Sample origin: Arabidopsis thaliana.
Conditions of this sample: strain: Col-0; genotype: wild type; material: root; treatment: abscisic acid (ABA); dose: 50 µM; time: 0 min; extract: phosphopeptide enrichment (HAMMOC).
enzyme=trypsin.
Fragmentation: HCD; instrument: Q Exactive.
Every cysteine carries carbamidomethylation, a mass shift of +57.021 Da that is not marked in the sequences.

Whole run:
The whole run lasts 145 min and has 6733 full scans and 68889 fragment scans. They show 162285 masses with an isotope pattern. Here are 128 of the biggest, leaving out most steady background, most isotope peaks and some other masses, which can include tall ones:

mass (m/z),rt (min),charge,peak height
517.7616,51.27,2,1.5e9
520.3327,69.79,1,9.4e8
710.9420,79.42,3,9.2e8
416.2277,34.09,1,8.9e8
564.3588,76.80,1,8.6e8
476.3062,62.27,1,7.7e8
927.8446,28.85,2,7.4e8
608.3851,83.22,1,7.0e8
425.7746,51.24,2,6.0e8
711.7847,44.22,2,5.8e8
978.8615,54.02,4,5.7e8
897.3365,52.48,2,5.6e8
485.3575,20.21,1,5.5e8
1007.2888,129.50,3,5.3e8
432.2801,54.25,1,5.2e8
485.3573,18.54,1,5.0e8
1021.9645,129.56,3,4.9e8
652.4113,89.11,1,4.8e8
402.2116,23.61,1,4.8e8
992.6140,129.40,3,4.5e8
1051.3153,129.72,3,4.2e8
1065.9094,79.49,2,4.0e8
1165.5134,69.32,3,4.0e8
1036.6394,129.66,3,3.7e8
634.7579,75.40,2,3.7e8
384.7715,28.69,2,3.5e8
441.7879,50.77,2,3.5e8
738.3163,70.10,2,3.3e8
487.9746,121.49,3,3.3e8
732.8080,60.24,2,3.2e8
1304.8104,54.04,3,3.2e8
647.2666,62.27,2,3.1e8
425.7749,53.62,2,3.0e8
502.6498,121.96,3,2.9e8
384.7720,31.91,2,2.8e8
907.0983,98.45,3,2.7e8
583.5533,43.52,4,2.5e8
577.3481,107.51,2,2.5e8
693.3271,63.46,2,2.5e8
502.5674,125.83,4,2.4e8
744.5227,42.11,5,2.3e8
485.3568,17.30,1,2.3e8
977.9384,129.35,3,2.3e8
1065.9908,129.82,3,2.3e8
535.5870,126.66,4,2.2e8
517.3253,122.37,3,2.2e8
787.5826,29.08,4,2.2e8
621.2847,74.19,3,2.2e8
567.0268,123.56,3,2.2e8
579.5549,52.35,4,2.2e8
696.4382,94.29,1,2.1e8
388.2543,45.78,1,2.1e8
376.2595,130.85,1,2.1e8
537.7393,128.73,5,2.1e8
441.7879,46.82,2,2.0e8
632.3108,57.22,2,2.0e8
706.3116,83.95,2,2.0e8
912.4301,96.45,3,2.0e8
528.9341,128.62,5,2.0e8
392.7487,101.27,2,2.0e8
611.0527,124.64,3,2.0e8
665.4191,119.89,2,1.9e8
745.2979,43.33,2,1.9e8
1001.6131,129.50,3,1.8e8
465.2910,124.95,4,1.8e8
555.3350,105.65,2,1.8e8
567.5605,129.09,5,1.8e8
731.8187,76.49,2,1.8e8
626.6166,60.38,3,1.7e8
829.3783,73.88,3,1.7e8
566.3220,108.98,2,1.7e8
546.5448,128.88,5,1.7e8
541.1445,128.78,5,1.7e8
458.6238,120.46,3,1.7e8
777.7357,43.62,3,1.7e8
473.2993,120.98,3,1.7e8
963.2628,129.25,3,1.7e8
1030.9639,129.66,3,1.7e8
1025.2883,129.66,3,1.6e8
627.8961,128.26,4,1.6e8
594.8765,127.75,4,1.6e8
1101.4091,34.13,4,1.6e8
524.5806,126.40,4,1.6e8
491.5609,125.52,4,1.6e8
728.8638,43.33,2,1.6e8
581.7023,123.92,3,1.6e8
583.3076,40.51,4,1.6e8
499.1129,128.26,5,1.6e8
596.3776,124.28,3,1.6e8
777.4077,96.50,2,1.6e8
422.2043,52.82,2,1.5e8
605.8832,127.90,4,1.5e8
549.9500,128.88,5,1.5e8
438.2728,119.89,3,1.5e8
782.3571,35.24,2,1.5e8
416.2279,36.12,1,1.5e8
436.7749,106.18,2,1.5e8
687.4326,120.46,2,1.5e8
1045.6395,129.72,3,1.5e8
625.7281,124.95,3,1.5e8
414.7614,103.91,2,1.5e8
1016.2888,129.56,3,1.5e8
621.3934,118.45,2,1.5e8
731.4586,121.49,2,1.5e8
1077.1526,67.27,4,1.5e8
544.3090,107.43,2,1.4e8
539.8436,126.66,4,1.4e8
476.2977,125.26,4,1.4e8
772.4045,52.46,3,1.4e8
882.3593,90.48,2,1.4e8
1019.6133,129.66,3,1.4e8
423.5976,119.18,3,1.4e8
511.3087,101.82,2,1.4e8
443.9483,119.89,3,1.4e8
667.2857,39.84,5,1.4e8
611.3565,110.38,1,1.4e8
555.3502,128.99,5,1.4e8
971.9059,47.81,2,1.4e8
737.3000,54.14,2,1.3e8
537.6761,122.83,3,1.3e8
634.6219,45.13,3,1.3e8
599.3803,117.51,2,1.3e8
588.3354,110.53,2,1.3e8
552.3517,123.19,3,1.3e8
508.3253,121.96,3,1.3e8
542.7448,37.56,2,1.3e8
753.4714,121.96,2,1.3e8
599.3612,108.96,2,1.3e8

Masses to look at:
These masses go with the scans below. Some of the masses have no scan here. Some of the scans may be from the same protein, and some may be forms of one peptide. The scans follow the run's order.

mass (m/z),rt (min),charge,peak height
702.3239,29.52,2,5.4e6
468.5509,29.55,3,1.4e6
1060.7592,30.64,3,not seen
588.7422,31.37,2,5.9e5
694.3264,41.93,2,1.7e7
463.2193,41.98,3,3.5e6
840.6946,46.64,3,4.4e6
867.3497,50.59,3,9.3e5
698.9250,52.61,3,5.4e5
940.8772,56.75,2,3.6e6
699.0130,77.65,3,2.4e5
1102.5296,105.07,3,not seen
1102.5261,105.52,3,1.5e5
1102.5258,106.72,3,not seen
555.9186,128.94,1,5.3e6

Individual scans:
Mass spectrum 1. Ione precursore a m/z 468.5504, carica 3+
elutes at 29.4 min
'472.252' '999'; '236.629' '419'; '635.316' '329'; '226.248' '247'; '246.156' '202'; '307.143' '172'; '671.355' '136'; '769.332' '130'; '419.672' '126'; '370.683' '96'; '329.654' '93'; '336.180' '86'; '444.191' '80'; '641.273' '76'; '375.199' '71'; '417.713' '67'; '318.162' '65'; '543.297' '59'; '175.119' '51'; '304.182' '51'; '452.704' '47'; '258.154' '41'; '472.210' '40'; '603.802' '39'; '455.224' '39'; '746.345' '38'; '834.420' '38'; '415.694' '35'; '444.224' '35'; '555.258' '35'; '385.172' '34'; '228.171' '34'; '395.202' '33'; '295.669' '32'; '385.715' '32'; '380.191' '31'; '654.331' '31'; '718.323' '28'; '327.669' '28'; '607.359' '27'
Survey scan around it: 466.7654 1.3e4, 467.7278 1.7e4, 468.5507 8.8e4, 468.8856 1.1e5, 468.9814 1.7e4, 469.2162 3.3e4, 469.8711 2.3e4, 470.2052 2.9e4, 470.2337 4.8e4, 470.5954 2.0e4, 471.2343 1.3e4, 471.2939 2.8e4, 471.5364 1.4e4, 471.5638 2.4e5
Assignment: VKS[+79.9663]M[+15.9949]VQYPEAR
Confidence in the match: very strong, 99%
Peak labels: 175.119 = y1 | 228.171 = b2 | 236.629 = y4++ | 246.156 = y2 | 318.162 = y5++ | 336.180 = b6-H3PO4++ | 375.199 = y3 | 385.172 = b6++ | 417.713 = b7-H3PO4++ | 444.224 = b4-H3PO4 | 455.224 = y4-NH3 | 472.252 = y4 | 543.297 = b5-H3PO4 | 603.802 = y10-H3PO4++ | 635.316 = y5 | 641.273 = b5 | 671.355 = b6-H3PO4 | 746.345 = y6-NH3 | 769.332 = b6 | 834.420 = b7-H3PO4

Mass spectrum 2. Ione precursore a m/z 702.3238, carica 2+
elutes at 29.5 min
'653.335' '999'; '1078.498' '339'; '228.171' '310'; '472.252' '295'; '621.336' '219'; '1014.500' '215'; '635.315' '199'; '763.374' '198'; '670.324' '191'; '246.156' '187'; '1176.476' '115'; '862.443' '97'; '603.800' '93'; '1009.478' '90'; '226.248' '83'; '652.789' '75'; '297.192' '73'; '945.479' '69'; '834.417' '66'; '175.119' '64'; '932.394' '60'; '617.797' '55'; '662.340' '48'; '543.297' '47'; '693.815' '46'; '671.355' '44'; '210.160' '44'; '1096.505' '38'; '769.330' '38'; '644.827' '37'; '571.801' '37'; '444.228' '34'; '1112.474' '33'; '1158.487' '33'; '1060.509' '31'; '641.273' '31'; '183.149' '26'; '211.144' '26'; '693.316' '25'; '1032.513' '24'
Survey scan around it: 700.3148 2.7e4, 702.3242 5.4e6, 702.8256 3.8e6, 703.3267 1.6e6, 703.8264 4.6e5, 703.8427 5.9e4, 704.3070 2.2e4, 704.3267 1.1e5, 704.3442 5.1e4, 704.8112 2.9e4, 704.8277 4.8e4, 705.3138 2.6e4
Same neutral mass as scan 1, at another charge and at about the same time. Recurring here: scan 1's b2, b5, b6, y1, y2, y4 and y5.
Assignment: VKS[+79.9663]M[+15.9949]VQYPEAR
Confidence in the match: very strong, 99%
Peak labels: 175.119 = y1 | 210.160 = b2-H2O | 211.144 = b2-NH3 | 228.171 = b2 | 246.156 = y2 | 297.192 = b3-H3PO4 | 444.228 = b4-H3PO4 | 472.252 = y4 | 543.297 = b5-H3PO4 | 603.800 = y10-H3PO4++ | 635.315 = y5 | 641.273 = b5 | 652.789 = y10++ | 653.335 = precursor-H3PO4++ | 670.324 = precursor-CH4SO++ | 671.355 = b6-H3PO4 | 693.316 = precursor-H2O++ | 693.815 = precursor-NH3++ | 763.374 = y6 | 769.330 = b6 | 834.417 = b7-H3PO4 | 862.443 = y7 | 932.394 = b7 | 945.479 = y8-CH4SO | 1009.478 = y8 | 1060.509 = b9-H3PO4 | 1078.498 = y9-H3PO4 | 1112.474 = y9-CH4SO | 1158.487 = b9 | 1176.476 = y9

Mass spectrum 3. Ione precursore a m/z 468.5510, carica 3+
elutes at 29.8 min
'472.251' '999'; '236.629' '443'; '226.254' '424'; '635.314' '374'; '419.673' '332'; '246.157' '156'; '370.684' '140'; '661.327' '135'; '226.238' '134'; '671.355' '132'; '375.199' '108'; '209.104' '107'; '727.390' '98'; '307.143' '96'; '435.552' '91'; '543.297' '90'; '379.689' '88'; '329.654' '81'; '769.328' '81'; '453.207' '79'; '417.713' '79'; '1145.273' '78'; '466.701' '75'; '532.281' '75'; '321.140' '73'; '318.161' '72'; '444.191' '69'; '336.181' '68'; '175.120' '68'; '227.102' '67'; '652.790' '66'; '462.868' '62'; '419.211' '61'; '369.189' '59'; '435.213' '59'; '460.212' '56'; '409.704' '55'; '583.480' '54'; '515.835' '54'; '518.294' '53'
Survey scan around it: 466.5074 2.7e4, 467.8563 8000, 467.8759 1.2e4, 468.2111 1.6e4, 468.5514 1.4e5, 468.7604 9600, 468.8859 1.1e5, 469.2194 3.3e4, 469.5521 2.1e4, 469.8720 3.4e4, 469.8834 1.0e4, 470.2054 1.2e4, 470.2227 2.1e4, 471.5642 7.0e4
Same precursor as scan 1 and at about the same time. Shared peaks include that scan's b6, y1, y2, y3, y4, y4++, y5 and y5++.
Assignment: VKS[+79.9663]M[+15.9949]VQYPEAR
Confidence in the match: very strong, 99%
Peak labels: 175.120 = y1 | 227.102 = int(PE) | 236.629 = y4++ | 246.157 = y2 | 318.161 = y5++ | 321.140 = b5++ | 336.181 = b6-H3PO4++ | 375.199 = y3 | 417.713 = b7-H3PO4++ | 466.701 = b7++ | 472.251 = y4 | 543.297 = b5-H3PO4 | 635.314 = y5 | 652.790 = y10++ | 671.355 = b6-H3PO4 | 769.328 = b6

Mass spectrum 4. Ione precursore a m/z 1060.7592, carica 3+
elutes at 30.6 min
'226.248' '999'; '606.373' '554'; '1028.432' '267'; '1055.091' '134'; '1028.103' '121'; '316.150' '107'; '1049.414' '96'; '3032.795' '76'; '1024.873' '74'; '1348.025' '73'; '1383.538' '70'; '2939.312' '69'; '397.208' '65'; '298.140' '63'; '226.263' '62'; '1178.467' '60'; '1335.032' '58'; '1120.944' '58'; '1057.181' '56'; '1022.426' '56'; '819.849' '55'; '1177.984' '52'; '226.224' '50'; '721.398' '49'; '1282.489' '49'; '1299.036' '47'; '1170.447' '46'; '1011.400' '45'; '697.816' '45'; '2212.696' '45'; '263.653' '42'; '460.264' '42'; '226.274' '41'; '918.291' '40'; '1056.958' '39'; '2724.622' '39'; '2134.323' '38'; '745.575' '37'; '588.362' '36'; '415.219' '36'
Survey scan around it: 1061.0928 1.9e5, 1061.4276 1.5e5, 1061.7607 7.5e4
Assignment: LDSVANQNGS[+79.9663]AM[+15.9949]EEDEGDEEQDDPPHKK
Confidence in the match: strong, 90%
Peak labels: 298.140 = b3-H2O | 316.150 = b3 | 397.208 = b4-H2O | 415.219 = b4 | 606.373 = y5 | 697.816 = y12++ | 721.398 = y6 | 819.849 = y14++ | 1022.426 = y17++ | 1028.103 = precursor-H3PO4+++ | 1028.432 = precursor-H3PO4+++ M+1 | 1049.414 = b10-NH3 | 1055.091 = precursor-NH3+++ | 1120.944 = y20-H3PO4++ | 1177.984 = y21-H3PO4++ | 1282.489 = y22-NH3++ | 1299.036 = y23-H3PO4++ | 1348.025 = y23++ | 1383.538 = y24++

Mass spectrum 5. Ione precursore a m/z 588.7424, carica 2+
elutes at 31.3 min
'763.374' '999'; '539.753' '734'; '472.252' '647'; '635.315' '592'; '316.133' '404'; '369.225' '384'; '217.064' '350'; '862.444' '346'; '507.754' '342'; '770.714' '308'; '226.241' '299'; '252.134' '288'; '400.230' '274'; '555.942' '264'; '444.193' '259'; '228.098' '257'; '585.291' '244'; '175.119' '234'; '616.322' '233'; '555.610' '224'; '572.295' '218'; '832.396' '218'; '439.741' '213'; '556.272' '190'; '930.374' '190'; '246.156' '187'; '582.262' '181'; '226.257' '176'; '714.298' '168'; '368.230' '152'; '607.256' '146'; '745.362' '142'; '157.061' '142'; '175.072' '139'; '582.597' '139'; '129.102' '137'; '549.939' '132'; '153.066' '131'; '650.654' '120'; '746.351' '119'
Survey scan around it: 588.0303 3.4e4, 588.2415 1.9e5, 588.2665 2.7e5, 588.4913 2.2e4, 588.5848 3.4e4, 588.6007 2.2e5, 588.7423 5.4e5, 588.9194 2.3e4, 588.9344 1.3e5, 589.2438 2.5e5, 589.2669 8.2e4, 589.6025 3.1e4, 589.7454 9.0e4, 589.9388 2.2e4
Against scan 1, this peptide measures about 227.16 Da lighter. Recurring here: that scan's y1, y2, y4 and y5.
Assignment: S[+79.9663]M[+15.9949]VQYPEAR
Confidence in the match: very strong, 99%
Peak labels: 175.119 = y1 | 217.064 = b2-H3PO4 | 246.156 = y2 | 316.133 = b3-H3PO4 | 444.193 = b4-H3PO4 | 472.252 = y4 | 539.753 = precursor-H3PO4++ | 607.256 = b5-H3PO4 | 635.315 = y5 | 745.362 = y6-H2O | 746.351 = y6-NH3 | 763.374 = y6 | 862.444 = y7

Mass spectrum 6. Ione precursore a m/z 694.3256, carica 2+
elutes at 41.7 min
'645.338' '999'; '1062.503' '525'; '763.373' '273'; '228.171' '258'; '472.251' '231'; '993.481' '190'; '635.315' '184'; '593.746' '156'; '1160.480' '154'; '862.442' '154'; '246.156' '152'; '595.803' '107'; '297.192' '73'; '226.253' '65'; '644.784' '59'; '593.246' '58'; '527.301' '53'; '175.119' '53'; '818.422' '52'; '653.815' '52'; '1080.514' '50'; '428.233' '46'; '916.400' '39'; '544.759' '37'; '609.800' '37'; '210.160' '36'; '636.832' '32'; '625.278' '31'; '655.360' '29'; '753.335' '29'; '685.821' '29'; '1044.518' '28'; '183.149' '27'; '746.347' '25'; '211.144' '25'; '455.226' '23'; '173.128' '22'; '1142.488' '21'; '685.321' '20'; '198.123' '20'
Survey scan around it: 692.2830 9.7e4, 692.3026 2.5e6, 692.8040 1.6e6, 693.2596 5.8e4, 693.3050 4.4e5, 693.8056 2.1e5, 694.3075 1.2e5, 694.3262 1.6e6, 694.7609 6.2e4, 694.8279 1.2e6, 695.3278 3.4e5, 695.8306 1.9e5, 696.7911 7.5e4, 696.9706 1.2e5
Compared with scan 1, the neutral mass is about 15.99 Da lighter. Shared peaks include that scan's b2, y1, y2, y4 and y5. Shifted by that mass: scan 1's b5 to 625.278, b6 to 753.335.
Assignment: VKS[+79.9663]MVQYPEAR
Confidence in the match: very strong, 99%
Peak labels: 175.119 = y1 | 210.160 = b2-H2O | 211.144 = b2-NH3 | 228.171 = b2 | 246.156 = y2 | 297.192 = b3-H3PO4 | 428.233 = b4-H3PO4 | 455.226 = y4-NH3 | 472.251 = y4 | 527.301 = b5-H3PO4 | 595.803 = y10-H3PO4++ | 625.278 = b5 | 635.315 = y5 | 645.338 = precursor-H3PO4++ | 655.360 = b6-H3PO4 | 685.321 = precursor-H2O++ | 685.821 = precursor-H2O++ M+1 | 746.347 = y6-NH3 | 753.335 = b6 | 763.373 = y6 | 818.422 = b7-H3PO4 | 862.442 = y7 | 916.400 = b7 | 993.481 = y8 | 1044.518 = b9-H3PO4 | 1062.503 = y9-H3PO4 | 1142.488 = b9 | 1160.480 = y9

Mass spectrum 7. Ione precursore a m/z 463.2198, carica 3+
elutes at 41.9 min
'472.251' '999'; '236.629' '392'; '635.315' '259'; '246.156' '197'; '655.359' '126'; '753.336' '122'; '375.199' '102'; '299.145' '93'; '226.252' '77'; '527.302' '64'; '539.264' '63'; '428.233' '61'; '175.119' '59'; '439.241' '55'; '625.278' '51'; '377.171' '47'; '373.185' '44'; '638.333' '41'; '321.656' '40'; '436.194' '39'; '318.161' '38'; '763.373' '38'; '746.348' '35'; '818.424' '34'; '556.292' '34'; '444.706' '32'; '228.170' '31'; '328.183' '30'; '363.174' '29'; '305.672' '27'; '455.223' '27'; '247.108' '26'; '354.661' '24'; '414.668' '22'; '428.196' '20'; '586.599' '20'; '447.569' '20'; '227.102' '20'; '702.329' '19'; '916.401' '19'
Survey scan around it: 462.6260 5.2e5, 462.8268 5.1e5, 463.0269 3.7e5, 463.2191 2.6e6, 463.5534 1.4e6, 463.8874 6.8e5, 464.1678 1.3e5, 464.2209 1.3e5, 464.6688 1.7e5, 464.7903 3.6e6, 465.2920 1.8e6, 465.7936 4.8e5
The same neutral mass as scan 6, at another charge and at about the same time. The peaks in common include scan 6's b5, b6, b7, y1, y2, y4, y5 and y6.
Assignment: VKS[+79.9663]MVQYPEAR
Confidence in the match: very strong, 99%
Peak labels: 175.119 = y1 | 227.102 = int(PE) | 228.170 = b2 | 236.629 = y4++ | 246.156 = y2 | 318.161 = y5++ | 328.183 = b6-H3PO4++ | 373.185 = y6-H2O++ | 375.199 = y3 | 377.171 = b6++ | 428.233 = b4-H3PO4 | 455.223 = y4-NH3 | 472.251 = y4 | 527.302 = b5-H3PO4 | 625.278 = b5 | 635.315 = y5 | 655.359 = b6-H3PO4 | 746.348 = y6-NH3 | 753.336 = b6 | 763.373 = y6 | 818.424 = b7-H3PO4 | 916.401 = b7

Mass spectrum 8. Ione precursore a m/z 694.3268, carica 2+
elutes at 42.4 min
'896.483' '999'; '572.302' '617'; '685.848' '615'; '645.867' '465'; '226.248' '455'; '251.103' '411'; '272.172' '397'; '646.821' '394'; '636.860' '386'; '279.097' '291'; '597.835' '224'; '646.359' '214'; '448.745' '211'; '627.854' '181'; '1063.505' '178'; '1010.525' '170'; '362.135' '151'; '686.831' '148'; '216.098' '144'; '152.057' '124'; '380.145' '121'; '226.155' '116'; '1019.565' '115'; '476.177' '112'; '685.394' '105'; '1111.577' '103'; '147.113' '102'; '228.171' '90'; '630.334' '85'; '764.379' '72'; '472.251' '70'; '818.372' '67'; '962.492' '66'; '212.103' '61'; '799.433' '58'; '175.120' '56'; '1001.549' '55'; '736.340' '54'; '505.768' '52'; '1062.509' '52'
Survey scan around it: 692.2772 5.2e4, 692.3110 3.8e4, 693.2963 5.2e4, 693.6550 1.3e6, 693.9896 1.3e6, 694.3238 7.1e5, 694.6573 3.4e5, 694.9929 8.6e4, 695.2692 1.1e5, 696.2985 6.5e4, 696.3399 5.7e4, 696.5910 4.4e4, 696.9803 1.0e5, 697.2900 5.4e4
The same neutral mass as scan 7, in a different charge state. Shared peaks include scan 7's b2, y1 and y4.
Assignment: VKS[+79.9663]MVQYPEAR
Confidence in the match: strong, 90%
Peak labels: 175.120 = y1 | 228.171 = b2 | 472.251 = y4 | 1062.509 = y9-H3PO4

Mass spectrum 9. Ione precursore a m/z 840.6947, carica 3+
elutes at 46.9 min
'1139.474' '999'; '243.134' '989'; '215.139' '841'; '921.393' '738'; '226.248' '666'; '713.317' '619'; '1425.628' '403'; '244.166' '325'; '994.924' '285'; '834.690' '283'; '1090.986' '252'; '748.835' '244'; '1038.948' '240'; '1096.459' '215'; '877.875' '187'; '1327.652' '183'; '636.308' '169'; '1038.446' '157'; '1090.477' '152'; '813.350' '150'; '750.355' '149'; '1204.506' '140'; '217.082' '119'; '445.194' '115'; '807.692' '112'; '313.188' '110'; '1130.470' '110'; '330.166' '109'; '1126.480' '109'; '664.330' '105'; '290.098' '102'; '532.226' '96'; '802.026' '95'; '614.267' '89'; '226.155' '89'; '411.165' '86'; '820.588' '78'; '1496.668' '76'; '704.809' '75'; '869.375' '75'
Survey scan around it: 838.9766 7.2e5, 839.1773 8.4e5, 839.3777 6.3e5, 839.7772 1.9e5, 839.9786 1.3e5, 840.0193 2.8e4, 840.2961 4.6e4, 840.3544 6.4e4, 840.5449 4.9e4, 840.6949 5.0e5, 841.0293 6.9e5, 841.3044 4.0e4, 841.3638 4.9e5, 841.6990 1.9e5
Assignment: IESDSFSEEAPTTSSSDNPKS[+79.9663]PK
Confidence in the match: very strong, 99%
Peak labels: 215.139 = a2 | 217.082 = int(ES) | 226.155 = y2-H2O | 243.134 = b2 | 244.166 = y2 | 290.098 = int(SDS) | 313.188 = y3-H3PO4 | 330.166 = b3 | 411.165 = y3 | 445.194 = b4 | 532.226 = b5 | 614.267 = y11++ | 636.308 = y5 | 664.330 = y13-H3PO4++ | 704.809 = y13-NH3++ | 713.317 = y13++ | 748.835 = y14++ | 750.355 = y6 | 813.350 = y15++ | 834.690 = precursor-H2O+++ | 877.875 = y16++ | 921.393 = y17++ | 994.924 = y18++ | 1038.446 = y19++ | 1038.948 = y19++ M+1 | 1090.477 = y21-H3PO4++ | 1090.986 = y21-H3PO4++ M+1 | 1126.480 = y10 | 1130.470 = y21-H2O++ | 1139.474 = y21++ | 1327.652 = y13-H3PO4 | 1425.628 = y13 | 1496.668 = y14

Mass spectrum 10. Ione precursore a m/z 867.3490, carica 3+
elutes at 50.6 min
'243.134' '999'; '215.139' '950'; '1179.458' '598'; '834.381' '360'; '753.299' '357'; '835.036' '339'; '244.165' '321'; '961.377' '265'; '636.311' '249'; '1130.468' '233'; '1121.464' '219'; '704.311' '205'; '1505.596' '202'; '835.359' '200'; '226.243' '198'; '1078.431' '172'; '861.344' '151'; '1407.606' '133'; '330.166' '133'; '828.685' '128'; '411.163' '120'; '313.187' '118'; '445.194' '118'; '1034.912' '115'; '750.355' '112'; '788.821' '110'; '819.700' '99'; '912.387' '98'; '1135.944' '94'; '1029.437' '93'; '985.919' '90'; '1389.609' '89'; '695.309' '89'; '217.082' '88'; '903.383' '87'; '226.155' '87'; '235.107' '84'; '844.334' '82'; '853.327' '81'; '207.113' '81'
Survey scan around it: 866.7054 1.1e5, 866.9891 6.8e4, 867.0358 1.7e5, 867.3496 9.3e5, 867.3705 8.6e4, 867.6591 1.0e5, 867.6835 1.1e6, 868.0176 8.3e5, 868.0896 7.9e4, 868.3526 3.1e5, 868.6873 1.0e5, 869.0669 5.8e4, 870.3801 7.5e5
Assignment: IESDSFSEEAPTTS[+79.9663]SSDNPKS[+79.9663]PK
Confidence in the match: very weak, 30%
Runners-up: IESDSFSEEAPTTSS[+79.9663]SDNPKS[+79.9663]PK [very weak, 25%]; IESDSFSEEAPTTSSS[+79.9663]DNPKS[+79.9663]PK [very weak, 25%]; IESDSFSEEAPTT[+79.9663]SSSDNPKS[+79.9663]PK [very weak, 15%]
Peak labels, assuming the first: 207.113 = int(SF-CO) | 215.139 = a2 | 217.082 = int(ES) | 226.155 = y2-H2O | 235.107 = int(SF) | 243.134 = b2 | 244.165 = y2 | 313.187 = y3-H3PO4 | 330.166 = b3 | 411.163 = y3 | 445.194 = b4 | 636.311 = y5 | 704.311 = y13-H3PO4++ | 750.355 = y6 | 753.299 = y13++ | 788.821 = y14++ | 844.334 = y15-H2O++ | 861.344 = precursor-H2O+++ | 912.387 = y17-H3PO4++ | 961.377 = y17++ | 985.919 = y18-H3PO4++ | 1029.437 = y19-H3PO4++ | 1034.912 = y18++ | 1078.431 = y19++ | 1130.468 = y21-H3PO4++ | 1135.944 = y20++ | 1179.458 = y21++ | 1407.606 = y13-H3PO4 | 1505.596 = y13

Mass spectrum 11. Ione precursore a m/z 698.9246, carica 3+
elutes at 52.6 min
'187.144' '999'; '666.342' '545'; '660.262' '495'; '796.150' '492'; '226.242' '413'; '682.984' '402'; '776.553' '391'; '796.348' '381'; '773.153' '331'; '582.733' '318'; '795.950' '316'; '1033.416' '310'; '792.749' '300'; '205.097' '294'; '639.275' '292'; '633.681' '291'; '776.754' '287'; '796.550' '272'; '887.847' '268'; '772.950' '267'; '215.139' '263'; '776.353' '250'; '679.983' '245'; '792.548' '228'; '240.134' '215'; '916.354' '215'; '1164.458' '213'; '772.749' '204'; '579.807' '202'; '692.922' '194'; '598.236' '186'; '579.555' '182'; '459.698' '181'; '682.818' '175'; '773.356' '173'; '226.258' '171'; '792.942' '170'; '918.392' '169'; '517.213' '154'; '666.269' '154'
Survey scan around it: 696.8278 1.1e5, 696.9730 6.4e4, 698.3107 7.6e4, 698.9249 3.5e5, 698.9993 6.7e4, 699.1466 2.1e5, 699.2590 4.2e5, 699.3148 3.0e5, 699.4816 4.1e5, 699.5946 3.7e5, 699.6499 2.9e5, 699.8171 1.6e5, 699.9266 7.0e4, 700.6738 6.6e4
Assignment: FGSS[+79.9663]DDELMDSDDHTSTR
Confidence in the match: weak, 50%
Runners-up: FGS[+79.9663]SDDELMDSDDHTSTR [weak, 40%]
Peak labels, assuming the first: 205.097 = b2 | 459.698 = y8++ | 517.213 = y9++ | 582.733 = y10++ | 639.275 = y11++ | 666.269 = precursor-H3PO4+++ | 692.922 = precursor-H2O+++ | 918.392 = y8 | 1033.416 = y9 | 1164.458 = y10

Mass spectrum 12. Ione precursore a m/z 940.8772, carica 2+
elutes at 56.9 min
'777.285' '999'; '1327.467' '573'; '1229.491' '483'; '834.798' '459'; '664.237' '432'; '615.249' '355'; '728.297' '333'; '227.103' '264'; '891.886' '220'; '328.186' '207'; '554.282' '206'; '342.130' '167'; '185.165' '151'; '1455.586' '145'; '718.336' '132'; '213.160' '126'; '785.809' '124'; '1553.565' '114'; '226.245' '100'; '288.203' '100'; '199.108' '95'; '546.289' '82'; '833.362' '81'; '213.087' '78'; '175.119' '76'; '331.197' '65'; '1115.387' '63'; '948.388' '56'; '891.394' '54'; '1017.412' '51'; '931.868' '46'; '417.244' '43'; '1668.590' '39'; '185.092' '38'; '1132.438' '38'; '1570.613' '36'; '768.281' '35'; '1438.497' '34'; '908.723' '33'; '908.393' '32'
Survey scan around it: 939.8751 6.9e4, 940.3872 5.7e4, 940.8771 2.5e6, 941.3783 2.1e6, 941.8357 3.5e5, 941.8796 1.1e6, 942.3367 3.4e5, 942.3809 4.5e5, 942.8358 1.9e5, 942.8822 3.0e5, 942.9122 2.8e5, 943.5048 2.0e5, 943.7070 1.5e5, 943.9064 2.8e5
Assignment: VLDPEPDS[+79.9663]DDGDEEIR
Confidence in the match: very strong, 99%
Peak labels: 175.119 = y1 | 185.092 = int(DP-CO) | 185.165 = a2 | 199.108 = int(PE-CO) | 213.087 = int(DP) | 213.160 = b2 | 227.103 = int(PE) | 288.203 = y2 | 328.186 = b3 | 342.130 = int(DPE) | 417.244 = y3 | 546.289 = y4 | 554.282 = b5 | 615.249 = y11-H3PO4++ | 664.237 = y11++ | 718.336 = y6 | 728.297 = y13-H3PO4++ | 768.281 = y13-H2O++ | 777.285 = y13++ | 785.809 = y14-H3PO4++ | 833.362 = y7 | 834.798 = y14++ | 891.886 = precursor-H3PO4++ | 931.868 = precursor-H2O++ | 948.388 = y8 | 1017.412 = y9-H3PO4 | 1115.387 = y9 | 1132.438 = y10-H3PO4 | 1229.491 = y11-H3PO4 | 1327.467 = y11 | 1438.497 = y12-H2O | 1455.586 = y13-H3PO4 | 1553.565 = y13 | 1570.613 = y14-H3PO4 | 1668.590 = y14

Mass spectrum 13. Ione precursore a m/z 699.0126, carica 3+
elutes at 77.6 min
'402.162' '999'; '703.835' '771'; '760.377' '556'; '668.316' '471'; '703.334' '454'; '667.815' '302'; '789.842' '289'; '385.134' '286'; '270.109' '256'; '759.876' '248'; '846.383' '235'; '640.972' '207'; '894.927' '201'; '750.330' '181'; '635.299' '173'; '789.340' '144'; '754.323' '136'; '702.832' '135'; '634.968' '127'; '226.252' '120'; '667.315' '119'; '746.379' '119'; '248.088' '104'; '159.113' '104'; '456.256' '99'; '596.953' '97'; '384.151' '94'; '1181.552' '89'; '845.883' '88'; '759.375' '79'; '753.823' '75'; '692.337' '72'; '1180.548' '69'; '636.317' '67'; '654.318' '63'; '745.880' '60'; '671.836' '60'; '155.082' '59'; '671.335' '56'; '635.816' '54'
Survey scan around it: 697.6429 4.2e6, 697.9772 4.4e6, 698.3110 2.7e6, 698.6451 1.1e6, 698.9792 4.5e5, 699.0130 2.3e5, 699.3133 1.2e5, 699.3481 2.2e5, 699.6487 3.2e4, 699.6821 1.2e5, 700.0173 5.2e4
Assignment: LAAAGIVPPTPDSS[+79.9663]PGQPPSR
Confidence in the match: weak, 45%
Runners-up: LAAAGIVPPTPDS[+79.9663]SPGQPPSR [very weak, 10%]; LAAAGIVPPT[+79.9663]PDSSPGQPPSR [very weak, 5%]; none of these [weak, 40%]
Peak labels, assuming the first: 456.256 = y4 | 750.330 = y14++

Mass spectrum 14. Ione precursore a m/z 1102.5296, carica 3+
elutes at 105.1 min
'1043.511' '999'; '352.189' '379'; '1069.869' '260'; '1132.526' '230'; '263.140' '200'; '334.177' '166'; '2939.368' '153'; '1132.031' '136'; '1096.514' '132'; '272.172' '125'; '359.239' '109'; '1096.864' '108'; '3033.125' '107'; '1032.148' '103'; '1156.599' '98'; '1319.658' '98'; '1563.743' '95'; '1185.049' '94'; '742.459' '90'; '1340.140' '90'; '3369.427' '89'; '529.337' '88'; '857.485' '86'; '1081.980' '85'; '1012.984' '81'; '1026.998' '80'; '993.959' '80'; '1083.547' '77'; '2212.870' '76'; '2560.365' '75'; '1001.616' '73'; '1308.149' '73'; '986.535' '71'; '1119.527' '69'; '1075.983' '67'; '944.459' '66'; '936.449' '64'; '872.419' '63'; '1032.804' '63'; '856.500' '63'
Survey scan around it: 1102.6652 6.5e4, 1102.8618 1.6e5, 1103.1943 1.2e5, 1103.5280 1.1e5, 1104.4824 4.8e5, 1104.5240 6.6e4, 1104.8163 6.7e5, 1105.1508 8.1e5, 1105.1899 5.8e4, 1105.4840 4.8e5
Assignment: LVTSKS[+79.9663]ELDLDHPNIEDYLPSGSSINEPR
Confidence in the match: strong, 85%
Runners-up: none of these [very weak, 15%]
Peak labels: 272.172 = y2 | 529.337 = b5 | 936.449 = b16++ | 944.459 = y17++ | 993.959 = b17++ | 1012.984 = y18++ | 1043.511 = y10 | 1069.869 = precursor-H3PO4+++ | 1096.514 = precursor-H2O+++ | 1132.031 = b19++ | 1132.526 = b19++ M+1 | 1156.599 = y11 | 1319.658 = y12 | 1340.140 = y24-H3PO4++ | 1563.743 = y14

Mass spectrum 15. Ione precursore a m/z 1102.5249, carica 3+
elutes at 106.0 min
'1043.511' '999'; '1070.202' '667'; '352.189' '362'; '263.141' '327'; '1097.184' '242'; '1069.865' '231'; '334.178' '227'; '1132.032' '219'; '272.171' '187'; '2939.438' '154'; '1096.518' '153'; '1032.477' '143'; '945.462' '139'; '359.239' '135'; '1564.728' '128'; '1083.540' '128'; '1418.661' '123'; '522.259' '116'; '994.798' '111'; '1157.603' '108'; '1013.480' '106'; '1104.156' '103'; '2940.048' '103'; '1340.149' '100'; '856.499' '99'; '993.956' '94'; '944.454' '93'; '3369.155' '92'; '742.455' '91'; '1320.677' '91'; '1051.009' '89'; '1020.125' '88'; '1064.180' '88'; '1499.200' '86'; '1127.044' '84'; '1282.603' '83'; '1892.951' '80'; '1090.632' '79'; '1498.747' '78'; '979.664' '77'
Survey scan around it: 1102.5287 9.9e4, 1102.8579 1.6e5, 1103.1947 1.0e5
Assignment: LVTSKS[+79.9663]ELDLDHPNIEDYLPSGSSINEPR
Confidence in the match: weak, 40%
Runners-up: LVTS[+79.9663]KSELDLDHPNIEDYLPSGSSINEPR [very weak, 15%]; none of these [weak, 45%]
Peak labels, assuming the first: 272.171 = y2 | 522.259 = y10++ | 944.454 = y17++ | 993.956 = b17++ | 1043.511 = y10 | 1069.865 = precursor-H3PO4+++ | 1070.202 = precursor-H3PO4+++ M+1 | 1096.518 = precursor-H2O+++ | 1127.044 = y20++ | 1132.032 = b19++ | 1320.677 = b12-H3PO4 | 1418.661 = b12

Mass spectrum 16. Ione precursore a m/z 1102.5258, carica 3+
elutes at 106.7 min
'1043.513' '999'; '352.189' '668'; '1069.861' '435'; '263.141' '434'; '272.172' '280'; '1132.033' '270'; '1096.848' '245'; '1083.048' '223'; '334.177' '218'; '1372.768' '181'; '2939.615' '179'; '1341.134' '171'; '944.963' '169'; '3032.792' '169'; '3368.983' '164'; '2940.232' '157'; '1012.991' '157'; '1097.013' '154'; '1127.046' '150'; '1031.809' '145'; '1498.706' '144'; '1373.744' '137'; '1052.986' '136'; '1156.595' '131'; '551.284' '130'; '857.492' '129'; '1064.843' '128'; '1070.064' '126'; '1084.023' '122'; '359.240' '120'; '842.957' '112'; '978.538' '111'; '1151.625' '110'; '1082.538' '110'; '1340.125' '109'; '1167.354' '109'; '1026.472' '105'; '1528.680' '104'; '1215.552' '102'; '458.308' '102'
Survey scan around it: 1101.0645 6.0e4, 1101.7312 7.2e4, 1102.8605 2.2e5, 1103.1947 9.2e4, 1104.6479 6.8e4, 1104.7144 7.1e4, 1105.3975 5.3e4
The same precursor as scan 14, but 2 min later. Shared peaks include scan 14's b19++, y2, y10, y11 and y18++.
Assignment: LVTSKS[+79.9663]ELDLDHPNIEDYLPSGSSINEPR
Confidence in the match: moderate, 80%
Runners-up: LVTS[+79.9663]KSELDLDHPNIEDYLPSGSSINEPR [very weak, 10%]; none of these [very weak, 10%]
Peak labels, assuming the first: 272.172 = y2 | 944.963 = b17-H3PO4++ | 1012.991 = y18++ | 1031.809 = y27+++ | 1043.513 = y10 | 1069.861 = precursor-H3PO4+++ | 1083.048 = b19-H3PO4++ | 1096.848 = precursor-NH3+++ | 1127.046 = y20++ | 1132.033 = b19++ | 1156.595 = y11 | 1215.552 = b21-NH3++ | 1340.125 = y24-H3PO4++

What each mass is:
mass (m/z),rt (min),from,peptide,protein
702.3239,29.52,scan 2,VKS[+79.9663]M[+15.9949]VQYPEAR,CAMTA3 (or a close relative)
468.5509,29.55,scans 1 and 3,VKS[+79.9663]M[+15.9949]VQYPEAR,CAMTA3 (or a close relative)
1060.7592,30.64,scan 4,LDSVANQNGS[+79.9663]AM[+15.9949]EEDEGDEEQDDPPHKK,TRO
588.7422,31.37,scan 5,S[+79.9663]M[+15.9949]VQYPEAR,CAMTA3 (or a close relative)
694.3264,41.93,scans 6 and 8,VKS[+79.9663]MVQYPEAR,CAMTA3 (or a close relative)
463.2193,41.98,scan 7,VKS[+79.9663]MVQYPEAR,CAMTA3 (or a close relative)
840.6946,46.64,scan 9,IESDSFSEEAPTTSSSDNPKS[+79.9663]PK,TRO
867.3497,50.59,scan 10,IESDSFSEEAPTTS[+79.9663]SSDNPKS[+79.9663]PK (site uncertain),TRO
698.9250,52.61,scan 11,FGSS[+79.9663]DDELMDSDDHTSTR (site uncertain),YUP8H12R.36
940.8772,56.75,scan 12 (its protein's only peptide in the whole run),VLDPEPDS[+79.9663]DDGDEEIR,T8E24.3 (rests on one peptide)
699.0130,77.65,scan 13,LAAAGIVPPTPDSS[+79.9663]PGQPPSR (only a guess),"YUP8H12R.36, if the peptide is right"
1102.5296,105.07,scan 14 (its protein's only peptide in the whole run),LVTSKS[+79.9663]ELDLDHPNIEDYLPSGSSINEPR,GPAT9 (rests on one peptide)
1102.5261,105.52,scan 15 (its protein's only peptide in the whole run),LVTSKS[+79.9663]ELDLDHPNIEDYLPSGSSINEPR (only a guess),"GPAT9, if the peptide is right (rests on one peptide)"
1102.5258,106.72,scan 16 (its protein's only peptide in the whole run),LVTSKS[+79.9663]ELDLDHPNIEDYLPSGSSINEPR (site uncertain),GPAT9 (rests on one peptide)
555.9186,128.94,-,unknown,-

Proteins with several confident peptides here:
- Scans 1, 2, 3, 5, 6, 7 and 8: 2 peptides of Calmodulin-binding transcription activator 3 (CAMTA3, Q8GSA7). These scans cover residues 962-972 of its 1032 residues. Each could also come from a close relative.
- Scans 4, 9 and 10: 2 peptides of Protein TRAUCO (TRO, Q9C8J7). These scans cover residues 124-174 of its 509 residues.